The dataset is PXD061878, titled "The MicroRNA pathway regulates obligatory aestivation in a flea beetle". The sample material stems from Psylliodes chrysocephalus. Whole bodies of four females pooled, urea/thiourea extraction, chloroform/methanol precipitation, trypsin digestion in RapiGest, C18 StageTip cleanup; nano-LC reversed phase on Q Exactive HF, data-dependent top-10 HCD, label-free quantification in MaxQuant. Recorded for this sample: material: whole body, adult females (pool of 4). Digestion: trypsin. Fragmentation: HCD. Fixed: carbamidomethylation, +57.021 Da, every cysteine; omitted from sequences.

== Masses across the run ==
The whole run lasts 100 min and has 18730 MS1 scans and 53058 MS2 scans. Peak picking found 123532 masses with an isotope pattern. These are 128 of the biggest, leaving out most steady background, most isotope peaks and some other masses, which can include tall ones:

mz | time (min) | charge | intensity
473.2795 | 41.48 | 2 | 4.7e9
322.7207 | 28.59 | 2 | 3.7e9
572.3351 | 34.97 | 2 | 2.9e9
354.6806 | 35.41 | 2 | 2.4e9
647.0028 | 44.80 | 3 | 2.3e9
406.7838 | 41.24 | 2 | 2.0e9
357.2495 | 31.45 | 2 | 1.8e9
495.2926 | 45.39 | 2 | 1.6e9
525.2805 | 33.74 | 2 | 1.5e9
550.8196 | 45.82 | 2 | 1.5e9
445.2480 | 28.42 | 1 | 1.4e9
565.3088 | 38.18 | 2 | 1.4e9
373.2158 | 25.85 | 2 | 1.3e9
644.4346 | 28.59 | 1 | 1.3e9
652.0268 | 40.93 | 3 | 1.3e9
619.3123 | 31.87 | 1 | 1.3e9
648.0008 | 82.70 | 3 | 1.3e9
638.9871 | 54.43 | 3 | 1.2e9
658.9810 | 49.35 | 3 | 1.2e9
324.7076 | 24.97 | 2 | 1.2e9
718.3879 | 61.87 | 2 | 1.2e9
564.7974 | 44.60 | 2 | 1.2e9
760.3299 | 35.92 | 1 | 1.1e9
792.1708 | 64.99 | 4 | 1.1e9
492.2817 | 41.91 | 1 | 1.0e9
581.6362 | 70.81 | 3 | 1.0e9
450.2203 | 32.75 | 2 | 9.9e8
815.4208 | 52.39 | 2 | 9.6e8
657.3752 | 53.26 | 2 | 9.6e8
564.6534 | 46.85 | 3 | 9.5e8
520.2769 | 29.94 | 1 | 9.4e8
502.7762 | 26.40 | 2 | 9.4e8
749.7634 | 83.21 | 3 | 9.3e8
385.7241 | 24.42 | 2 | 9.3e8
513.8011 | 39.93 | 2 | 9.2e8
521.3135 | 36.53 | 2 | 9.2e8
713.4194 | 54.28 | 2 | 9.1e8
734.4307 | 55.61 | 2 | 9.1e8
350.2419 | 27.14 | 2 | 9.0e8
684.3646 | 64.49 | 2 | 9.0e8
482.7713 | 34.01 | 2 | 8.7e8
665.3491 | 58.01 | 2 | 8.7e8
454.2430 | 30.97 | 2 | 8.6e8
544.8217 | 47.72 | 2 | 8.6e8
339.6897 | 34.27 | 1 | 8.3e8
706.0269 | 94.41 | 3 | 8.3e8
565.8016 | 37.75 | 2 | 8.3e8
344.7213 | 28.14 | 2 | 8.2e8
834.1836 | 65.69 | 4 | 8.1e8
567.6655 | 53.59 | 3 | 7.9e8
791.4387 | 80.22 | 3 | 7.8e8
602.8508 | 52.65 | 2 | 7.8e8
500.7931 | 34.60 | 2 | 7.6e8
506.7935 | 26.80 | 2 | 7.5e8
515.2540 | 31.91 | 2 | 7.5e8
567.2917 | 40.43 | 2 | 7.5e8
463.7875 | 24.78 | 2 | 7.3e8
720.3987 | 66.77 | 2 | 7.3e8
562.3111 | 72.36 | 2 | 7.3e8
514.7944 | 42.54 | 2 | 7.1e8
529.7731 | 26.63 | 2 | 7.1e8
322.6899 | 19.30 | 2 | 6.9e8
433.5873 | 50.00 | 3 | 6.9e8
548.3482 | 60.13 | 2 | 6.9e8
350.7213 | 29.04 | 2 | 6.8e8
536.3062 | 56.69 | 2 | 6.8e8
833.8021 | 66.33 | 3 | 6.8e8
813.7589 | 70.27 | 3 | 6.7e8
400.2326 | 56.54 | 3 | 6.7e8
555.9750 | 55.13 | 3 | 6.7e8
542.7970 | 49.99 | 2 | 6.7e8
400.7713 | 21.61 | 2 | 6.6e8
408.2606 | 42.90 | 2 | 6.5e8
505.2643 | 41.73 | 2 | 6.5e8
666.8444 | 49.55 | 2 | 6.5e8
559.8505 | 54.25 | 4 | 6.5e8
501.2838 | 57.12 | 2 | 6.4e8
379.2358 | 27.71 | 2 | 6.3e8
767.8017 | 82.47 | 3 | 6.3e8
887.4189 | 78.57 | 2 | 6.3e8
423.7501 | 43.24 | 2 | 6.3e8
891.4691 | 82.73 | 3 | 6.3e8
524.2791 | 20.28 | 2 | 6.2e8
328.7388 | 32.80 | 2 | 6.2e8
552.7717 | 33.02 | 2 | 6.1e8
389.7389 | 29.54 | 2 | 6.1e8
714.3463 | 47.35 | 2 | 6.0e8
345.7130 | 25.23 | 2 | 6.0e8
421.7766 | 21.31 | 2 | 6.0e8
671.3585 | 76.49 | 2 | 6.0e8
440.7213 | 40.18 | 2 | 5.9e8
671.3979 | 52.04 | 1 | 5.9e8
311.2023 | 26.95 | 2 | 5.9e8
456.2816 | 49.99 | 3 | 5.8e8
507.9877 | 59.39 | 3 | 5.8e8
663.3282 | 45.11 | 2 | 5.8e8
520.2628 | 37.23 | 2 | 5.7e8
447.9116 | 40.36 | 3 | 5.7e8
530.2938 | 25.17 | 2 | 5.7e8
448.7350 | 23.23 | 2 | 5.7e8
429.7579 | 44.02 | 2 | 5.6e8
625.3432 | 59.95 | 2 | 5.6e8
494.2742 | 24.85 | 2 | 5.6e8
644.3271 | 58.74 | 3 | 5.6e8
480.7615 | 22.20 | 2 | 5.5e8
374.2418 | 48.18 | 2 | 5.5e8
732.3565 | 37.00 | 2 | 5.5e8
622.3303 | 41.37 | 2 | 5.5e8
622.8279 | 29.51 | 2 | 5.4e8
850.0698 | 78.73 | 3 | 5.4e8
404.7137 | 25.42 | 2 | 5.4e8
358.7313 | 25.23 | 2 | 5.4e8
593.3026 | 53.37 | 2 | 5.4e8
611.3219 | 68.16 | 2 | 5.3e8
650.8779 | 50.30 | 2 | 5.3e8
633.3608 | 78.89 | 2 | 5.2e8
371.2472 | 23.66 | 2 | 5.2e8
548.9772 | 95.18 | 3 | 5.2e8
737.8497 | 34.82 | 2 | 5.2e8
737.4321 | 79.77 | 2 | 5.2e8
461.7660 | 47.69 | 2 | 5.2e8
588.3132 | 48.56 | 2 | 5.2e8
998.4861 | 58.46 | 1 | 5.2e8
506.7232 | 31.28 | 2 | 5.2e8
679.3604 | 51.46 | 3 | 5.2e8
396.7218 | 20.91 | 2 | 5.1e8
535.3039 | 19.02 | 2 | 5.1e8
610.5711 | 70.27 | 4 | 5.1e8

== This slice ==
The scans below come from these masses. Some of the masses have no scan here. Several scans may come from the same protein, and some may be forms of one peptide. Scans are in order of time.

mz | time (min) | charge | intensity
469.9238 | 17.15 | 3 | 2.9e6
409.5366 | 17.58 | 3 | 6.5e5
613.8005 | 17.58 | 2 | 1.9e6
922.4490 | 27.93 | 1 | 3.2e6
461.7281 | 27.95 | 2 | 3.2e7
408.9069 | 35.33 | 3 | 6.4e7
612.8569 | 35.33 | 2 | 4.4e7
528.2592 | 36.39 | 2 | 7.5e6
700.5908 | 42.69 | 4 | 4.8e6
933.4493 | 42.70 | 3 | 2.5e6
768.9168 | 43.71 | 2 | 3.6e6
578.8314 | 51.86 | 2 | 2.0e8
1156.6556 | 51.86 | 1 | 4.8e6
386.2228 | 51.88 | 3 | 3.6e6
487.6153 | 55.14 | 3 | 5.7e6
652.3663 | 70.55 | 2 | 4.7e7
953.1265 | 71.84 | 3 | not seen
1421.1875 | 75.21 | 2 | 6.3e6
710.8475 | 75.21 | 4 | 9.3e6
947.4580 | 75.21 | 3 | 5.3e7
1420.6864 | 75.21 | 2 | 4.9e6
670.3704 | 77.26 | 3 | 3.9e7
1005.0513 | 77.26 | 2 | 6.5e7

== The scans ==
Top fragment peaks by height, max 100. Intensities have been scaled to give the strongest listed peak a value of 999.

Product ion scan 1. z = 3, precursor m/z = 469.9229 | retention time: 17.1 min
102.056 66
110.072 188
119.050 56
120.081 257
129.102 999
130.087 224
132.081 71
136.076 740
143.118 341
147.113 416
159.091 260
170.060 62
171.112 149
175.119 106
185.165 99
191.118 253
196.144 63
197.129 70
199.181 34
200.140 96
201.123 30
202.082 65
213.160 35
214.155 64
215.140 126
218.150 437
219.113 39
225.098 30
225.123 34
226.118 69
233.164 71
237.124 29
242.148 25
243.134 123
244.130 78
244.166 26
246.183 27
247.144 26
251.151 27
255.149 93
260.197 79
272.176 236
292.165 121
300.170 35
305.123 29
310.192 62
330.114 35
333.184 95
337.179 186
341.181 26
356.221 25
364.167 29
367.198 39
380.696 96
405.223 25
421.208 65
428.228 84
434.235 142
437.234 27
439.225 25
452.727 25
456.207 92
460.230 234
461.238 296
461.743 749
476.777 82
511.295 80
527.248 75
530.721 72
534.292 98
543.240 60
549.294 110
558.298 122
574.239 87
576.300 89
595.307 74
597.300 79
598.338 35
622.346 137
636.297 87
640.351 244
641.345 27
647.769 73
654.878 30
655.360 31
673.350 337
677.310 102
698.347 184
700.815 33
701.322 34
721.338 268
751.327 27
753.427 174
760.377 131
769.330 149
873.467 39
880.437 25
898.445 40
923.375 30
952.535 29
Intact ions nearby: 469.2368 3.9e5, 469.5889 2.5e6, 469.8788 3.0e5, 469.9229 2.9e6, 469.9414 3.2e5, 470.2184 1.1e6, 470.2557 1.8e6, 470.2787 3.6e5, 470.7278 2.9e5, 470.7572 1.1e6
Marked peaks: no assignments
Match: unidentified

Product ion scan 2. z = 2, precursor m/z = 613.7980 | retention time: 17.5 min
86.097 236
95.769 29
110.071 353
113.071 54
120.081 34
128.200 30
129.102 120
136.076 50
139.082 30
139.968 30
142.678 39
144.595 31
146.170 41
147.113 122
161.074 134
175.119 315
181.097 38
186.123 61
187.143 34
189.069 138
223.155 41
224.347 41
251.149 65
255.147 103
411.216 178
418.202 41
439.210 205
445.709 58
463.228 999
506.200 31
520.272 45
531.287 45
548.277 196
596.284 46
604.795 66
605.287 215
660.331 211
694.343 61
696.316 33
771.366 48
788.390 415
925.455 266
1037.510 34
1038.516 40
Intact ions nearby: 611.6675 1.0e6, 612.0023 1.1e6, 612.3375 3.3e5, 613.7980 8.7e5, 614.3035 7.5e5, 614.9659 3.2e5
Marked peaks: immonium L/I 86.10; immonium H 110.07; a2 161.07; y1 175.12; b2 189.07; IH-CO internal 223.16; IH internal 251.15; a4 411.22; y3 418.20; b4 439.21; y7++ 463.23; y4 531.29; y9++ 548.28; p-H2O++ 604.80; p-NH3++ 605.29; y5 660.33; b6 696.32; y6-NH3 771.37; y6 788.39; y7 925.46; y8 1038.52
Match: MGIHQEIQDR (prob. 0.99)

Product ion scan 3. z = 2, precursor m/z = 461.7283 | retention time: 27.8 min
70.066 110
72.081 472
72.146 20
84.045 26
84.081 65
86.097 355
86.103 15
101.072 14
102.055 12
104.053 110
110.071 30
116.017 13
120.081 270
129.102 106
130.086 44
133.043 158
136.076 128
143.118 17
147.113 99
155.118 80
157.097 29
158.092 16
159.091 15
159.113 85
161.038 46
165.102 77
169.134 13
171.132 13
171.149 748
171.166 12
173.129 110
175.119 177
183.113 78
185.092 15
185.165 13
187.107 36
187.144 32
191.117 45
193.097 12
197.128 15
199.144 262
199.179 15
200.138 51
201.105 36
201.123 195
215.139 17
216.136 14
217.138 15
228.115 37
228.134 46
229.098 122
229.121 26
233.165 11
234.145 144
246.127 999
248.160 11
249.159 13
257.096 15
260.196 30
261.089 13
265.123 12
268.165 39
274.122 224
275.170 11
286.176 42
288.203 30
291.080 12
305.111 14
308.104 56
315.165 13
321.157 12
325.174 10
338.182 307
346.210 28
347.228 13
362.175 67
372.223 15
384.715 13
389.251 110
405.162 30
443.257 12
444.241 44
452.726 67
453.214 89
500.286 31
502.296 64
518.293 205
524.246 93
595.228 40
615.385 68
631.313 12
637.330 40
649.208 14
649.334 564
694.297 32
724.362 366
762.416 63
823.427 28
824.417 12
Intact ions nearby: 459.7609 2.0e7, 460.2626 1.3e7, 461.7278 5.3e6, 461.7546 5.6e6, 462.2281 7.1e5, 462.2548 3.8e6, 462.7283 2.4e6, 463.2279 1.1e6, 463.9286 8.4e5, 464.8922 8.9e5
Marked peaks: immonium E-H2O 84.05; immonium L/I 86.10; immonium E 102.06; immonium M 104.05; a1 133.04; y1-NH3 158.09; y1 175.12; a2 246.13; b2 274.12; y2 288.20; y5++ 325.17; y3-NH3 372.22; y3 389.25; b3 405.16; p-H2O++ 452.73; p-NH3++ 453.21; y4-H2O 500.29; y4 518.29; y5 649.33; y6 762.42
Match: CLMETLR (prob. 0.99)
Looks chimeric with: VVSLADYR, 2+, precursor 461.76. Ions: b2 199.14; b3 286.18; y2 338.18; y4 524.25; y5 637.33; y6 724.36; y7 823.43

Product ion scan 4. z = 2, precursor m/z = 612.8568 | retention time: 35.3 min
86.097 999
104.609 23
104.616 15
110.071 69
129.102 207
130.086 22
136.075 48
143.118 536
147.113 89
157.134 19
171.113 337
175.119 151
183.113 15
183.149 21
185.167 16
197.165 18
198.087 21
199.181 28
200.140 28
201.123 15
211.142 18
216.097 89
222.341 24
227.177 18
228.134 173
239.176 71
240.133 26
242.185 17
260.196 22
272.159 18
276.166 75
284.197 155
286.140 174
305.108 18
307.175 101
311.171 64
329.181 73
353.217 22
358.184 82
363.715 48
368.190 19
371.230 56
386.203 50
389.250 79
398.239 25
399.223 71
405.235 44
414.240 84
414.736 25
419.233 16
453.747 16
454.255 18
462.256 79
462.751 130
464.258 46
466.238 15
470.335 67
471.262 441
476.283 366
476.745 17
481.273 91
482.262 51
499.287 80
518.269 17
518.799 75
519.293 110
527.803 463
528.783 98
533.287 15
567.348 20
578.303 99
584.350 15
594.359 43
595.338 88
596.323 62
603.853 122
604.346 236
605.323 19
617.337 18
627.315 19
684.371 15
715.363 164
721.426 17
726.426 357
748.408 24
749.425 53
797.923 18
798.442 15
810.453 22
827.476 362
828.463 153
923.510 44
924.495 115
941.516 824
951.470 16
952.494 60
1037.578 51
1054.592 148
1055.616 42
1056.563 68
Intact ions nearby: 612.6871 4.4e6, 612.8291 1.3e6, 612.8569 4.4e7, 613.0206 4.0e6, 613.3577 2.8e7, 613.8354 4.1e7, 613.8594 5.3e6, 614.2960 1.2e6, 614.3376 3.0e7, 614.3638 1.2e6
Marked peaks: immonium L/I 86.10; immonium H 110.07; a2 143.12; b2 171.11; y1 175.12; SL-H2O internal 183.11; NT-H2O internal 198.09; LI-CO internal 199.18; IN-CO internal 200.14; SL internal 201.12; NT internal 216.10; LI internal 227.18; IN internal 228.13; y2 276.17; b3 284.20; y5++ 307.18; INT-H2O internal 311.17; INT internal 329.18; y6++ 363.72; y3 389.25; b4 398.24; y7-H2O++ 405.24; y7++ 414.24; y8-H2O++ 462.26; y8-NH3++ 462.75; NTIH internal 466.24; y8++ 471.26; y4 476.28; b5-H2O 481.27; b5-NH3 482.26; b5 499.29; y9-H2O++ 518.80; y9-NH3++ 519.29; y9++ 527.80; y10++ 584.35; b6-H2O 594.36; p-H2O++ 603.85; p-NH3++ 604.35; y6 726.43; b7 749.43; y7-NH3 810.45; y7 827.48; y8-H2O 923.51; y8-NH3 924.50; y8 941.52; y9-NH3 1037.58; y9 1054.59
Match: GLINTIHSLTR (prob. 0.99)
Looks chimeric with: AVDLLHNAAFR, 2+, precursor 613.84. Ions: b3 286.14; b4 399.22; y4 464.26; y5 578.30; y6 715.36; y9 1056.56

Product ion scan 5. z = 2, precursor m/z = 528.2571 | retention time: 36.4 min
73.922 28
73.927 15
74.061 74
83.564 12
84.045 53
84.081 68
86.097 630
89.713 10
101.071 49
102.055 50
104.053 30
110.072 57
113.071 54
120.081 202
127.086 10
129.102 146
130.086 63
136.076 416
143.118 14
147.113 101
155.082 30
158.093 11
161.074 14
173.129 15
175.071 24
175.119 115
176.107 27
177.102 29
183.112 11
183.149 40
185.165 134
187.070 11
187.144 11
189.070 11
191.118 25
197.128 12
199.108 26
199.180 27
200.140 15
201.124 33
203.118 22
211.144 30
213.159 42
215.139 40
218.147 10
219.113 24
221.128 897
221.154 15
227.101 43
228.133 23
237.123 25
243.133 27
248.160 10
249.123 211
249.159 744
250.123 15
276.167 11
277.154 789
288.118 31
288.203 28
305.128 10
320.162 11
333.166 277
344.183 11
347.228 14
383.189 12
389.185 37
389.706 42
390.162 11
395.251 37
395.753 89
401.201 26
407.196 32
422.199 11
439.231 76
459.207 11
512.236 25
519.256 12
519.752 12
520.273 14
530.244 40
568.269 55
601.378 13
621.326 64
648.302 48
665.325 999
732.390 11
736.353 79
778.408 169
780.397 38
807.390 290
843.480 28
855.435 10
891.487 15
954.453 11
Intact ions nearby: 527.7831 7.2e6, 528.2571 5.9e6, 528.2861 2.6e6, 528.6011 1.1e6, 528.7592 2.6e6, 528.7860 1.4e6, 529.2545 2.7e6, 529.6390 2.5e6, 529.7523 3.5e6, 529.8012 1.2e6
Marked peaks: a1 74.06; immonium E-H2O 84.05; immonium K-NH3 84.08; immonium L/I 86.10; immonium E 102.06; immonium M 104.05; immonium F 120.08; y1-H2O 129.10; y1-NH3 130.09; y1 147.11; a2 221.13; b2 249.12; ADT internal 288.12; b3 320.16; TLE internal 344.18; y3-H2O 389.19; y3-NH3 390.16; ADTL internal 401.20; y3 407.20; DTLE internal 459.21; p-H2O++ 519.26; y4 520.27; y5 621.33; y6 736.35; y7 807.39; y8 954.45
Match: TFADTLEMK (prob. 0.95)

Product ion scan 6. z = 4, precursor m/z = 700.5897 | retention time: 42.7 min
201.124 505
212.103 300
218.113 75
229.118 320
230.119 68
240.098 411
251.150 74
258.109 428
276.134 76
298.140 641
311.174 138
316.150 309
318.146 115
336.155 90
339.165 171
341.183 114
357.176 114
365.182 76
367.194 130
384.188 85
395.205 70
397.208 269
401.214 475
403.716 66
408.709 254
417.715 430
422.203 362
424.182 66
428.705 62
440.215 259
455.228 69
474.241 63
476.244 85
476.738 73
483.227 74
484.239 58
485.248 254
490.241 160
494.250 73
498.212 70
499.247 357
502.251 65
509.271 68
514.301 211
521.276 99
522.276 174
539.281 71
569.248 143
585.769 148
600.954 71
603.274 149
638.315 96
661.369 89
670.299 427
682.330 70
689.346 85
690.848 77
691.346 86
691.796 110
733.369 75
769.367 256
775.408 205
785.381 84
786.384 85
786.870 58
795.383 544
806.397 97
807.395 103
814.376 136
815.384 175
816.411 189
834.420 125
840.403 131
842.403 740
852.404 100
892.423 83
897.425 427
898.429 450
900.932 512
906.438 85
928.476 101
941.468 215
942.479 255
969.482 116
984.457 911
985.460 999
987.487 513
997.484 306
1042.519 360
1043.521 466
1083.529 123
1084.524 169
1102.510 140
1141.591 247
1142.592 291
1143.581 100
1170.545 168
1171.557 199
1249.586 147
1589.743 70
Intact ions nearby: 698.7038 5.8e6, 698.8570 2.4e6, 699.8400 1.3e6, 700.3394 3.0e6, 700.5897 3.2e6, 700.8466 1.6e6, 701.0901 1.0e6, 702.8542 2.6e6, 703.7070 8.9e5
Marked peaks: b2 251.15; PDK internal 341.18; b6++ 367.19; y3-NH3 384.19; y3 401.21; b7-H2O++ 408.71; b7++ 417.72; PNPD internal 424.18; RDPN internal 483.23; y8-H2O++ 485.25; b8-H2O++ 490.24; y8++ 494.25; b8++ 499.25; y4 514.30; b4 522.28; y15+++ 600.95; PDKFD internal 603.27; y5 661.37; y11++ 689.35; b6 733.37; y6 775.41; y13-H2O++ 786.38; y13-NH3++ 786.87; y13++ 795.38; b7-H2O 816.41; b7 834.42; y14++ 852.40; y15-NH3++ 892.42; b15-NH3++ 897.43; y15++ 900.93; y8-H2O 969.48; y8 987.49; b8 997.48; y9 1102.51; y10 1249.59; y13 1589.74
Match: IHRDPNTYPNPDKFDPDNFLPER selected as M+2 (prob. 0.99)

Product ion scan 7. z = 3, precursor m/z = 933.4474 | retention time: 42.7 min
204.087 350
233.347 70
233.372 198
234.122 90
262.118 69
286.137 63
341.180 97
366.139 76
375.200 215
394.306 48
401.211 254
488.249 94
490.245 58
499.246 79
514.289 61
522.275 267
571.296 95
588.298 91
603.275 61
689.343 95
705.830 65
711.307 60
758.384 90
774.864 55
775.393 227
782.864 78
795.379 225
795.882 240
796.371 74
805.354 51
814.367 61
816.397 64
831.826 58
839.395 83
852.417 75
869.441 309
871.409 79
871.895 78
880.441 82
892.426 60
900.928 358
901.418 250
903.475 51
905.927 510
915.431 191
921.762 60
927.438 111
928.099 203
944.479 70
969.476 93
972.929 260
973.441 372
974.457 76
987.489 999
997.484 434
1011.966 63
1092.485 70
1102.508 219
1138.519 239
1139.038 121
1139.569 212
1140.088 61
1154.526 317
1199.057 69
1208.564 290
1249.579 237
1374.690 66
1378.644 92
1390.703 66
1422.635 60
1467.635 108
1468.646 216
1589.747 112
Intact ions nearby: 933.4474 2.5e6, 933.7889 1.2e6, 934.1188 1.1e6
Marked peaks: NF-CO internal 234.12; NF internal 262.12; PDK internal 341.18; NFL internal 375.20; y3 401.21; PDKF internal 488.25; b8-H2O++ 490.25; b8++ 499.25; y4 514.29; b4 522.28; PDKFD internal 603.28; y11++ 689.34; y6-NH3 758.38; y13++ 795.38; y13++ isotope 795.88; b7-H2O 816.40; b14-H2O++ 839.40; y14++ 852.42; y15-NH3++ 892.43; y15++ 900.93; b15++ 905.93; p-NH3+++ 927.44; y8-H2O 969.48; y16-H2O++ 973.44; y8 987.49; b8 997.48; b17++ 1011.97; y9 1102.51; y19++ 1138.52; b20++ 1199.06; b10 1208.56; y10 1249.58; y13 1589.75
Match: IHRDPNTYPNPDKFDPDNFLPER selected as M+1 (prob. 0.99)

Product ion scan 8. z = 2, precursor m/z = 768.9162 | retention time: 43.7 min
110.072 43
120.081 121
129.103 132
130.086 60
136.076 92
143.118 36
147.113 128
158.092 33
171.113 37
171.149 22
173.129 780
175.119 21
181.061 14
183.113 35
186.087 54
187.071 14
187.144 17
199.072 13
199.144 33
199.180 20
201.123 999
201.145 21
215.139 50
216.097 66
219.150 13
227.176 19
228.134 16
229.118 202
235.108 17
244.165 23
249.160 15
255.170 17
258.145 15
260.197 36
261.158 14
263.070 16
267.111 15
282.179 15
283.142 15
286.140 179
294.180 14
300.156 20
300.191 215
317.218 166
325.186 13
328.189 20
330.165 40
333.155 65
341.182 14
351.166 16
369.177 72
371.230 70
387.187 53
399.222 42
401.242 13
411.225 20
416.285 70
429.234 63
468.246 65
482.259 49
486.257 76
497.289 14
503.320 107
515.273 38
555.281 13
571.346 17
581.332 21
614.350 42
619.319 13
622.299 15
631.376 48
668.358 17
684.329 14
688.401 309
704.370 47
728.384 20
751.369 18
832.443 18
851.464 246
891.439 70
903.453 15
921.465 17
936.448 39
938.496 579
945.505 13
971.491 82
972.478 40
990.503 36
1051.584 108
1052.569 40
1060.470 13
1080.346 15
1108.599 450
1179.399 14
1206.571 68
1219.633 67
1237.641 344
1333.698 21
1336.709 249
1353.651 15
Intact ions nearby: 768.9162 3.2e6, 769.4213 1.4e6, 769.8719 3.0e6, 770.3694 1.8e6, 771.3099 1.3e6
Marked peaks: y1-H2O 129.10; y1-NH3 130.09; immonium Y 136.08; GL-CO internal 143.12; y1 147.11; GL internal 171.11; VV-CO internal 171.15; a2 173.13; b2-H2O 183.11; EG internal 187.07; VV internal 199.14; b2 201.12; QS internal 216.10; VE internal 229.12; GLS internal 258.15; y2 260.20; b3-H2O 282.18; VEG internal 286.14; EGL internal 300.16; b3 300.19; y3 317.22; VVE internal 328.19; EGLS internal 387.19; VEGL internal 399.22; a4 401.24; b4-H2O 411.23; y4 416.29; b4 429.23; b5-H2O 468.25; b5 486.26; y5 503.32; b6-H2O 581.33; y6-NH3 614.35; y12++ 619.32; y6 631.38; b7-H2O 668.36; y7 688.40; y8 851.46; y9-NH3 921.47; y9 938.50; y10 1051.58; y11 1108.60; y12-H2O 1219.63; y12 1237.64; y13 1336.71
Match: TVVEGLSYGQSVGLK (prob. 0.99)
Looks chimeric with: NAFSEVSTDLEQAK, 2+, precursor 769.87. Ions: b2 186.09; b3 333.16; y8 891.44; y9 990.50; y12 1353.65

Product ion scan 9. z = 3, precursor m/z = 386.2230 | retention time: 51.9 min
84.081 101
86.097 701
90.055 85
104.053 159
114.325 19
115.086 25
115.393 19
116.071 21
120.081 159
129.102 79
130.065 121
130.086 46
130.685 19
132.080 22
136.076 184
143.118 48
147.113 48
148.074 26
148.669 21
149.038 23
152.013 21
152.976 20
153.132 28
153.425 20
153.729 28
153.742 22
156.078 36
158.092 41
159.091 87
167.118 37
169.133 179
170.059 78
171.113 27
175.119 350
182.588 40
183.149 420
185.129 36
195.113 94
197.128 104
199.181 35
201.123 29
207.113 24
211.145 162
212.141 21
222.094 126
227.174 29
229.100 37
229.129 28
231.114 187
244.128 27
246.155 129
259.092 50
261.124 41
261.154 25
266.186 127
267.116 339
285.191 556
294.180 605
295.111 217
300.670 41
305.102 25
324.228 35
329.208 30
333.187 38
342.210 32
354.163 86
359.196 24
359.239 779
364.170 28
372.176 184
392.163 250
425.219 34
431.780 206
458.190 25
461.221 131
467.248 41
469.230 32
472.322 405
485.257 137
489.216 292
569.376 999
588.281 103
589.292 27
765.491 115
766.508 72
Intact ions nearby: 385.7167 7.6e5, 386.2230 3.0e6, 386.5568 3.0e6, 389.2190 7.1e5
Marked peaks: immonium L/I 86.10; immonium M 104.05; immonium Y 136.08; y1-NH3 158.09; PP-CO internal 167.12; PV-CO internal 169.13; y1 175.12; PI-CO internal 183.15; IA internal 185.13; PP internal 195.11; PV internal 197.13; II-CO internal 199.18; PI internal 211.15; II internal 227.17; y2-NH3 229.13; y2 246.16; YP internal 261.12; a2 267.12; y5++ 285.19; PPV internal 294.18; b2 295.11; PII internal 324.23; y3-NH3 342.21; y3 359.24; a3 364.17; b3 392.16; y8++ 431.78; a4 461.22; y4 472.32; b4 489.22; y5 569.38; b5 588.28; y7 765.49
Match: MYPPVPIIAR (prob. 0.99)

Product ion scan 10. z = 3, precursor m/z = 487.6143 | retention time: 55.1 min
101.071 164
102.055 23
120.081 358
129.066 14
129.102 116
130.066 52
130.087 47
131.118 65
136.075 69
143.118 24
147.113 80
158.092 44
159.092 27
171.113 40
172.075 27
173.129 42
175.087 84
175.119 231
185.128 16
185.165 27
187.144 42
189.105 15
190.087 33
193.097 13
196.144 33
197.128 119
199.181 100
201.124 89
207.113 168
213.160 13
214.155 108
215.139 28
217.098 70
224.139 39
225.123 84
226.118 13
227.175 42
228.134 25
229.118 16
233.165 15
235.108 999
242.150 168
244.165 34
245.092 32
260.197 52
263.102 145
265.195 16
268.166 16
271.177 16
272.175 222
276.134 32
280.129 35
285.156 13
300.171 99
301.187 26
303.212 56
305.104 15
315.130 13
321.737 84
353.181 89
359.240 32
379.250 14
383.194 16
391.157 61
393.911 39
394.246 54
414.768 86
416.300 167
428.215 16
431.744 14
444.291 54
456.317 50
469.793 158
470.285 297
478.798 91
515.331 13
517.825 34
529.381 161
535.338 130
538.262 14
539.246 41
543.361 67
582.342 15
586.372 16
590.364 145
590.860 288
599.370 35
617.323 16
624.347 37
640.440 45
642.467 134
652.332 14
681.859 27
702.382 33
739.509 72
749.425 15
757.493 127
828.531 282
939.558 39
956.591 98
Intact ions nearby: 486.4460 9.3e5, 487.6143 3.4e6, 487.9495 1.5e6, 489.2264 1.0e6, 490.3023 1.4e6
Marked peaks: immonium Q 101.07; immonium F 120.08; y1-NH3 158.09; y1 175.12; II-CO internal 199.18; DI-CO internal 201.12; QL-CO internal 214.16; II internal 227.18; DI internal 229.12; a2 235.11; QL internal 242.15; b2-H2O 245.09; b2 263.10; y4++ 265.20; FQ internal 276.13; y2 303.21; QAD internal 315.13; y5++ 321.74; y6++ 379.25; b3 391.16; y7++ 414.77; y3 416.30; LQAD internal 428.22; y8-H2O++ 469.79; y8-NH3++ 470.29; y8++ 478.80; y4 529.38; y9++ 535.34; y10-H2O++ 590.36; y10-NH3++ 590.86; y10++ 599.37; y5 642.47; y6 757.49; y7 828.53; y8-NH3 939.56; y8 956.59
Match: DFQLQADIILKR selected as M+1 (prob. 0.99)

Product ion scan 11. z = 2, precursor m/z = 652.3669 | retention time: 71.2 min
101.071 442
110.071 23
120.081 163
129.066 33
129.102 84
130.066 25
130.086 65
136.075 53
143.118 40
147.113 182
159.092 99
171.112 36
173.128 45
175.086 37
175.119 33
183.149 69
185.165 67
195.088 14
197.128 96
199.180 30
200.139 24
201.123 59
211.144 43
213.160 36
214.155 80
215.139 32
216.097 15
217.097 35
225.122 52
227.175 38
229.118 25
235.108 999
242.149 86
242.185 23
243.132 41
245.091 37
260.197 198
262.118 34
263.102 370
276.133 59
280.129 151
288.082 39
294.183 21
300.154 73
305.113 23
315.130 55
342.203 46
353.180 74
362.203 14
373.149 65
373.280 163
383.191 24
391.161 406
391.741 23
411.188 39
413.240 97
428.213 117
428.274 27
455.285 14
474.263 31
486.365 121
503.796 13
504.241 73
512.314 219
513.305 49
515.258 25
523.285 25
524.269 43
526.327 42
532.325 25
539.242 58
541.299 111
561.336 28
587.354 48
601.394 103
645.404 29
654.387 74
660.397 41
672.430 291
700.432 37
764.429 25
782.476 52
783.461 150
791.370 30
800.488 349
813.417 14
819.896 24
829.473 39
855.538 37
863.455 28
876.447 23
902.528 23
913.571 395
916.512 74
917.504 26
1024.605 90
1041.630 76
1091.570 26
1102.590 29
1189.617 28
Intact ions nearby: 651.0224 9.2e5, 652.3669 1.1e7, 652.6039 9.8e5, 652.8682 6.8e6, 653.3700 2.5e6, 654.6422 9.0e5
Marked peaks: immonium Q 101.07; immonium F 120.08; y1-H2O 129.10; y1-NH3 130.09; y1 147.11; II-CO internal 199.18; DI-CO internal 201.12; QL-CO internal 214.16; II internal 227.18; DI internal 229.12; a2 235.11; QL internal 242.15; y2-H2O 242.19; b2-H2O 245.09; y2 260.20; b2 263.10; FQ internal 276.13; ADI internal 300.15; QAD internal 315.13; DII internal 342.20; b3-H2O 373.15; y3 373.28; b3 391.16; y7-H2O++ 391.74; ADII internal 413.24; LQAD internal 428.21; DIIL internal 455.29; y4 486.37; b4 504.24; y9-H2O++ 512.31; y5 601.39; y6 672.43; y7-H2O 782.48; y7-NH3 783.46; y7 800.49; y8 913.57; y9-NH3 1024.61; y9 1041.63
Match: DFQLQADIILK (prob. 0.99)

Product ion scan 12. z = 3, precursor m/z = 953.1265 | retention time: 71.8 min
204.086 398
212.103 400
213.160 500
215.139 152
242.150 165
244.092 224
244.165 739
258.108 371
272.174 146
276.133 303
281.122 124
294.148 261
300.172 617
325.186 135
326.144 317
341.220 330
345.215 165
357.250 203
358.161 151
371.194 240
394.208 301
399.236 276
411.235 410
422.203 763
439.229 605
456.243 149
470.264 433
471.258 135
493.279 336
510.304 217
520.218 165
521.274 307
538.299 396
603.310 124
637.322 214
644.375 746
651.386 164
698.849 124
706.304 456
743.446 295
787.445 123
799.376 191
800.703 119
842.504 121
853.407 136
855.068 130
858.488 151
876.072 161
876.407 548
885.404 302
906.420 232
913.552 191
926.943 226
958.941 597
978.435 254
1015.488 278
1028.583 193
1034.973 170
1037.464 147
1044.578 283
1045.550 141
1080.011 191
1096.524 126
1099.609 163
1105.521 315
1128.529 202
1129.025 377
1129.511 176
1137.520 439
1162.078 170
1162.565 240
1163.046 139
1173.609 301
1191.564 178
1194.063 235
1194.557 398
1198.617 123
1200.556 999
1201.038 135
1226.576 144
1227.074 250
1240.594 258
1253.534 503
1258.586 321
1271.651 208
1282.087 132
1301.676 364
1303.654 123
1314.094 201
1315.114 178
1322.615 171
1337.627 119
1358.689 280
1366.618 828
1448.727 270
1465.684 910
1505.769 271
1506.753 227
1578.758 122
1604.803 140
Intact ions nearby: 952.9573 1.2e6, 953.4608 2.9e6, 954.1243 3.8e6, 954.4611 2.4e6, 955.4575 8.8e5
Marked peaks: y3++ 212.10; b2 213.16; y2 294.15; b3 341.22; EID internal 358.16; IQE internal 371.19; b4 470.26; y5 637.32; y14++ 799.38; y16-CH4SO++ 853.41; y16-H2O++ 876.41; y16++ 885.40; y17-CH4SO++ 926.94; y17++ 958.94; y18++ 1015.49; y19++ 1080.01; y20-CH4SO++ 1105.52; y20-H2O++ 1128.53; y20-H2O++ isotope 1129.03; y20++ 1137.52; y21++ 1194.06; y21++ isotope 1194.56; y22++ 1258.59; y23-NH3++ 1314.09; y23++ 1322.62
Match: VIQEIDEIFGDSDRPATFADTLEM[+15.9949]K selected as M+1 (prob. 0.99)

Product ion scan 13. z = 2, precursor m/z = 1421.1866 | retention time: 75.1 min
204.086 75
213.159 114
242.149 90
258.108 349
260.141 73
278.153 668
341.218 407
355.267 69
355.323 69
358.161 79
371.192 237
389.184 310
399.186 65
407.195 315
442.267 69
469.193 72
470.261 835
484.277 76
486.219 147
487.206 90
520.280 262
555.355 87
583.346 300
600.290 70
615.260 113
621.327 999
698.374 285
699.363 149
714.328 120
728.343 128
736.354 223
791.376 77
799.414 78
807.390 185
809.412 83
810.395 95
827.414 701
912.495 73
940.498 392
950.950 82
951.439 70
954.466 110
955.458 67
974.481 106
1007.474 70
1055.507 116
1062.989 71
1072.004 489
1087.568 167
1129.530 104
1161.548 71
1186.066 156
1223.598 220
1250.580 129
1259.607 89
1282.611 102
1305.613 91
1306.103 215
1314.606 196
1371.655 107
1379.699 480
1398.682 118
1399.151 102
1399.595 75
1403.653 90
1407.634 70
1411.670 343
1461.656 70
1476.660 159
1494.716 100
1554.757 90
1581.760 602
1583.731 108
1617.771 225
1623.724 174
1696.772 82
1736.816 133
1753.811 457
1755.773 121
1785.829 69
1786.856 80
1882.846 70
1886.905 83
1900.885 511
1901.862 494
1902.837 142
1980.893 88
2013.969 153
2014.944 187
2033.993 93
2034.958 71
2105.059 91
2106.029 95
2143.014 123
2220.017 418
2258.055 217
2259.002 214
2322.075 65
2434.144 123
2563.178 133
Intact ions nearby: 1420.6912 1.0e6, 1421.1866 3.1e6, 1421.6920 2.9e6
Marked peaks: b2 213.16; IQ internal 242.15; QE internal 258.11; y2-H2O 260.14; y2 278.15; b3 341.22; EID internal 358.16; IQE internal 371.19; y3-H2O 389.18; y3 407.20; a4 442.27; b4 470.26; IQEI internal 484.28; QEID internal 486.22; EIDE internal 487.21; y4 520.28; b5 583.35; y5 621.33; b6 698.37; y6 736.35; y14++ 791.38; y7 807.39; b7-H2O 809.41; b7-NH3 810.40; b7 827.41; b8 940.50; y17++ 950.95; y8 954.47; y18++ 1007.47; y9 1055.51; y19-H2O++ 1062.99; y19++ 1072.00; b9 1087.57; y20++ 1129.53; y21++ 1186.07; y11 1223.60; y22++ 1250.58; b11 1259.61; y23-H2O++ 1305.61; y23-NH3++ 1306.10; y23++ 1314.61; y12 1379.70; p-H2O++ 1411.67; b13 1461.66; y13 1494.72; y14 1581.76; b14 1617.77; y15 1696.77; y16 1753.81; y17-H2O 1882.85; b17 1886.91; y17 1900.89; y18 2013.97; b18 2033.99; y19 2143.01; b20 2220.02; y20 2258.06; b22 2434.14; b23 2563.18
Match: VIQEIDEIFGDSDRPATFADTLEMK selected as M+1 (prob. 0.99)

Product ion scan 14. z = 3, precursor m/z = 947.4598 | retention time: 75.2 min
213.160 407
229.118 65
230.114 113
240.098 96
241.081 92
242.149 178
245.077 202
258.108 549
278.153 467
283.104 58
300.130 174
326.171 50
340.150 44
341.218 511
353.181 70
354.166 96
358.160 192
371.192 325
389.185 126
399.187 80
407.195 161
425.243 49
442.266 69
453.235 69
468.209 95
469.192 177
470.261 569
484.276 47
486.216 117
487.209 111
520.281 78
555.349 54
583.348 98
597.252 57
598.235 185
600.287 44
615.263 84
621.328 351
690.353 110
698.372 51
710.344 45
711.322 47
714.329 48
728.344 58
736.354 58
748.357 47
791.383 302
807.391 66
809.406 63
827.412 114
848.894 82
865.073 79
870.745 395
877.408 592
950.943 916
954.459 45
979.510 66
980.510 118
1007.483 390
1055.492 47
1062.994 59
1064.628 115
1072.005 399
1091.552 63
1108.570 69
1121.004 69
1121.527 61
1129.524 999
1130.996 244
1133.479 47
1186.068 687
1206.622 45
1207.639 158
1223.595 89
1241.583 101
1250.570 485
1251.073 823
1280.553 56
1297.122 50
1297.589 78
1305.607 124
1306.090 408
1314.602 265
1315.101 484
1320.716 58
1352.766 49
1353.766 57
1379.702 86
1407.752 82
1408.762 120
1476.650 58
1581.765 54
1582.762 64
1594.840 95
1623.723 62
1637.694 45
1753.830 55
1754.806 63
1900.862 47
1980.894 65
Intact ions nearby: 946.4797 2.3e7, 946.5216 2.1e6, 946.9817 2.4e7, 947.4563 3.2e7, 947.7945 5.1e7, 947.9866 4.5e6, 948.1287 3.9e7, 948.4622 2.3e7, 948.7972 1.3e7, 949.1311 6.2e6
Compared with scan 5, this peptide measures about 1784.86 Da heavier. Recurring here: scan 5's y3, y4, y5, y6, y7 and y8.
Marked peaks: b2 213.16; ID internal 229.12; QE-CO internal 230.11; QE-H2O internal 240.10; IQ internal 242.15; DE internal 245.08; QE internal 258.11; y2 278.15; EID-H2O internal 340.15; b3 341.22; IQE-H2O internal 353.18; EID internal 358.16; IQE internal 371.19; y3-H2O 389.19; y3 407.20; a4 442.27; b4-NH3 453.24; b4 470.26; IQEI internal 484.28; QEID internal 486.22; y4 520.28; a5 555.35; b5 583.35; y5 621.33; y12++ 690.35; b6 698.37; y6 736.35; y14++ 791.38; y7 807.39; b7 827.41; y15++ 848.89; y16++ 877.41; y17++ 950.94; y8 954.46; y18++ 1007.48; y19-H2O++ 1062.99; y19++ 1072.01; y20-NH3++ 1121.00; y20++ 1129.52; y21++ 1186.07; y11 1223.60; y22++ 1250.57; y22++ isotope 1251.07; y23-H2O++ 1305.61; y23-NH3++ 1306.09; y23++ 1314.60; y23++ isotope 1315.10; y12 1379.70; y14 1581.77; y14 isotope 1582.76; y17 1900.86
Match: VIQEIDEIFGDSDRPATFADTLEMK (prob. 0.99)

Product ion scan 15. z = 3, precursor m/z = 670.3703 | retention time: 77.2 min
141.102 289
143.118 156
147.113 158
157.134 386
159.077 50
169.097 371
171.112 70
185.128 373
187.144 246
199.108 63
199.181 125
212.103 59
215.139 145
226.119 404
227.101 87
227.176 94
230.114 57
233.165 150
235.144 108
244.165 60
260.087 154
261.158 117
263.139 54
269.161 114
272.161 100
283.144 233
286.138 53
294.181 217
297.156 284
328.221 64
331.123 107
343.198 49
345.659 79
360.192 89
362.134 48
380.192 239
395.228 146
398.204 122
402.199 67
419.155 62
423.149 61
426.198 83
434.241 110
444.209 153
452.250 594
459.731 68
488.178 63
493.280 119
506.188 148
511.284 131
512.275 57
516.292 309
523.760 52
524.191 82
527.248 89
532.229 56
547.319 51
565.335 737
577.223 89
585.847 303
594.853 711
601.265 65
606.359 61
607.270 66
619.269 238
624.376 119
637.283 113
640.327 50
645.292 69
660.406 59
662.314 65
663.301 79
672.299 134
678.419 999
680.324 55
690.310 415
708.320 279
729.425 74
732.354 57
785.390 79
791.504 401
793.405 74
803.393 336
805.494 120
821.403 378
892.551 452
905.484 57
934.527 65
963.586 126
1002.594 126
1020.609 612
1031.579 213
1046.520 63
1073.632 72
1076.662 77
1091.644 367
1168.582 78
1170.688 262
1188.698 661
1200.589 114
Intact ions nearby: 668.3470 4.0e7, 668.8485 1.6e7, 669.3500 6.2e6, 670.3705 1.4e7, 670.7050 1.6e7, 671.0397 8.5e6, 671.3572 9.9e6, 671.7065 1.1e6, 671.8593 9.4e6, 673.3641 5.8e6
Marked peaks: PA-CO internal 141.10; IG-CO internal 143.12; y1 147.11; a2 157.13; AS internal 159.08; PA internal 169.10; IG internal 171.11; b2 185.13; TL-CO internal 187.14; II-CO internal 199.18; GAT-H2O internal 212.10; TL internal 215.14; PAG internal 226.12; II internal 227.18; GAT internal 230.11; a3 244.17; SGD internal 260.09; b3 272.16; y2 294.18; PAGA internal 297.16; TII internal 328.22; ASGD internal 331.12; GATI internal 343.20; y3 395.23; PAGAT internal 398.20; SGDY internal 423.15; b5-H2O 426.20; y4-H2O 434.24; b5 444.21; y4 452.25; PAGATI internal 511.28; y5-H2O 547.32; y5 565.34; y12-H2O++ 585.85; y12++ 594.85; b6 607.27; y6-H2O 660.41; y6 678.42; a7 680.32; b7-H2O 690.31; b7 708.32; y7 791.50; a8 793.41; b8-H2O 803.39; b8 821.40; y8 892.55; y9 963.59; y10-H2O 1002.59; y10 1020.61; b11 1046.52; y11-H2O 1073.63; y11 1091.64; y12-H2O 1170.69; y12 1188.70; b13-H2O 1200.59
Match: LASGDYTLPAGATIIIGTFK (prob. 0.99)

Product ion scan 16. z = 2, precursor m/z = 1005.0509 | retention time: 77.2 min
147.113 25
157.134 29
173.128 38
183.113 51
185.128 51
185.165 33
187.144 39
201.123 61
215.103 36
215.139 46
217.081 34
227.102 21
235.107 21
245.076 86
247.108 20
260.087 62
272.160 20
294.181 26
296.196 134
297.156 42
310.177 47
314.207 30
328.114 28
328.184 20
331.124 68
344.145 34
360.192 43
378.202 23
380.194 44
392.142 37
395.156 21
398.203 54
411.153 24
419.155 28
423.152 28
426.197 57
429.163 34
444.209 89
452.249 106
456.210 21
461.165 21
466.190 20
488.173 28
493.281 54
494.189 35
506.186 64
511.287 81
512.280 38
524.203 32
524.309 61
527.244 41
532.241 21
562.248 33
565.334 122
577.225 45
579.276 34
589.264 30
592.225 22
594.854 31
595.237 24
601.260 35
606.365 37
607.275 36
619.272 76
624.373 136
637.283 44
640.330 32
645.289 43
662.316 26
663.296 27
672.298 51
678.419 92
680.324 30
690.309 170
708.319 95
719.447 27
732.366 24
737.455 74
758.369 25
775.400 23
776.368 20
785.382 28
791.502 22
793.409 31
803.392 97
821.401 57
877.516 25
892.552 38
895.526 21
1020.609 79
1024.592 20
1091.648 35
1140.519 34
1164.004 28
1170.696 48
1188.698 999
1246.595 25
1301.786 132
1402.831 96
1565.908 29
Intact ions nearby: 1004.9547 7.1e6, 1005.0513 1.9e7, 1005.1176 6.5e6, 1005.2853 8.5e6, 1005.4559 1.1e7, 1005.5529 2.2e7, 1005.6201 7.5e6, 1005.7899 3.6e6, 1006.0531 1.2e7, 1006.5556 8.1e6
Same neutral mass as scan 15, in a different charge state and at about the same time. Shared peaks include that scan's y5, y6, y7, y8, y10, y11, y12 and y12++.
Marked peaks: y1 147.11; a2 157.13; b2 185.13; TL-CO internal 187.14; TL internal 215.14; SGD internal 260.09; b3 272.16; y2 294.18; PAGA internal 297.16; ASGD internal 331.12; y3-NH3 378.20; PAGAT internal 398.20; SGDY internal 423.15; b5-H2O 426.20; b5 444.21; y4 452.25; PAGATI internal 511.29; y5 565.33; a6 579.28; b6-H2O 589.26; y12++ 594.85; b6 607.28; y6 678.42; a7 680.32; b7-H2O 690.31; b7 708.32; y7 791.50; a8 793.41; b8-H2O 803.39; b8 821.40; y8 892.55; y10 1020.61; y11 1091.65; y12-H2O 1170.70; y12 1188.70; y13 1301.79; y14 1402.83; y15 1565.91
Match: LASGDYTLPAGATIIIGTFK (prob. 0.99)

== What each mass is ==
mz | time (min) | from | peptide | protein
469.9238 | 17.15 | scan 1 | unassigned | -
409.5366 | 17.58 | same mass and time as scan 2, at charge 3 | MGIHQEIQDR | Cytochrome P450 (A0A9P0CLY5)
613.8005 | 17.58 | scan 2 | MGIHQEIQDR | Cytochrome P450 (A0A9P0CLY5)
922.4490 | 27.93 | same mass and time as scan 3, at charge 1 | CLMETLR | Cytochrome P450 (A0A9P0CLY5)
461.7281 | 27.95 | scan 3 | CLMETLR | Cytochrome P450 (A0A9P0CLY5)
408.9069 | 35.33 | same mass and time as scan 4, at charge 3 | GLINTIHSLTR | Cytochrome P450 (A0A9P0CLY5)
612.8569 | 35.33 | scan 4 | GLINTIHSLTR | Cytochrome P450 (A0A9P0CLY5)
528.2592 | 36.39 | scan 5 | TFADTLEMK | Cytochrome P450 (A0A9P0CLY5)
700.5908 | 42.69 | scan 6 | IHRDPNTYPNPDKFDPDNFLPER selected as M+2 | Cytochrome P450 (A0A9P0CLY5)
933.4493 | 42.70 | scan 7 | IHRDPNTYPNPDKFDPDNFLPER selected as M+1 | Cytochrome P450 (A0A9P0CLY5)
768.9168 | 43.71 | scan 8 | TVVEGLSYGQSVGLK | Cytochrome P450 (A0A9P0CLY5)
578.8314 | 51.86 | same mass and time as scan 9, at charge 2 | MYPPVPIIAR | Cytochrome P450 (A0A9P0CLY5)
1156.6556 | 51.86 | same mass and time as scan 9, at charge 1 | MYPPVPIIAR | Cytochrome P450 (A0A9P0CLY5)
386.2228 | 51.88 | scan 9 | MYPPVPIIAR | Cytochrome P450 (A0A9P0CLY5)
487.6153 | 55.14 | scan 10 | DFQLQADIILKR selected as M+1 | Cytochrome P450 (A0A9P0CLY5)
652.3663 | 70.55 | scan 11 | DFQLQADIILK | Cytochrome P450 (A0A9P0CLY5)
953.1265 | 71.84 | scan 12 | VIQEIDEIFGDSDRPATFADTLEM[+15.9949]K selected as M+1 | Cytochrome P450 (A0A9P0CLY5)
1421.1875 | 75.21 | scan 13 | VIQEIDEIFGDSDRPATFADTLEMK selected as M+1 | Cytochrome P450 (A0A9P0CLY5)
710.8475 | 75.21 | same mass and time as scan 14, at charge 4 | VIQEIDEIFGDSDRPATFADTLEMK | Cytochrome P450 (A0A9P0CLY5)
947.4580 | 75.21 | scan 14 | VIQEIDEIFGDSDRPATFADTLEMK | Cytochrome P450 (A0A9P0CLY5)
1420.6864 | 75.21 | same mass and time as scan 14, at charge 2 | VIQEIDEIFGDSDRPATFADTLEMK | Cytochrome P450 (A0A9P0CLY5)
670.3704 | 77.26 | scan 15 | LASGDYTLPAGATIIIGTFK | Cytochrome P450 (A0A9P0CLY5)
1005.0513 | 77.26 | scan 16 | LASGDYTLPAGATIIIGTFK | Cytochrome P450 (A0A9P0CLY5)

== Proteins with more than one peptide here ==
- Scans 2, 3, 4, 5, 6, 7, 8, 9, 10, 11, 12, 13, 14, 15 and 16: 11 peptides of Cytochrome P450 (PSYICH_LOCUS5171, A0A9P0CLY5). These scans cover residues 254-264, 302-316, 378-412, 417-433, 441-483 and 533-544 of its 561 residues.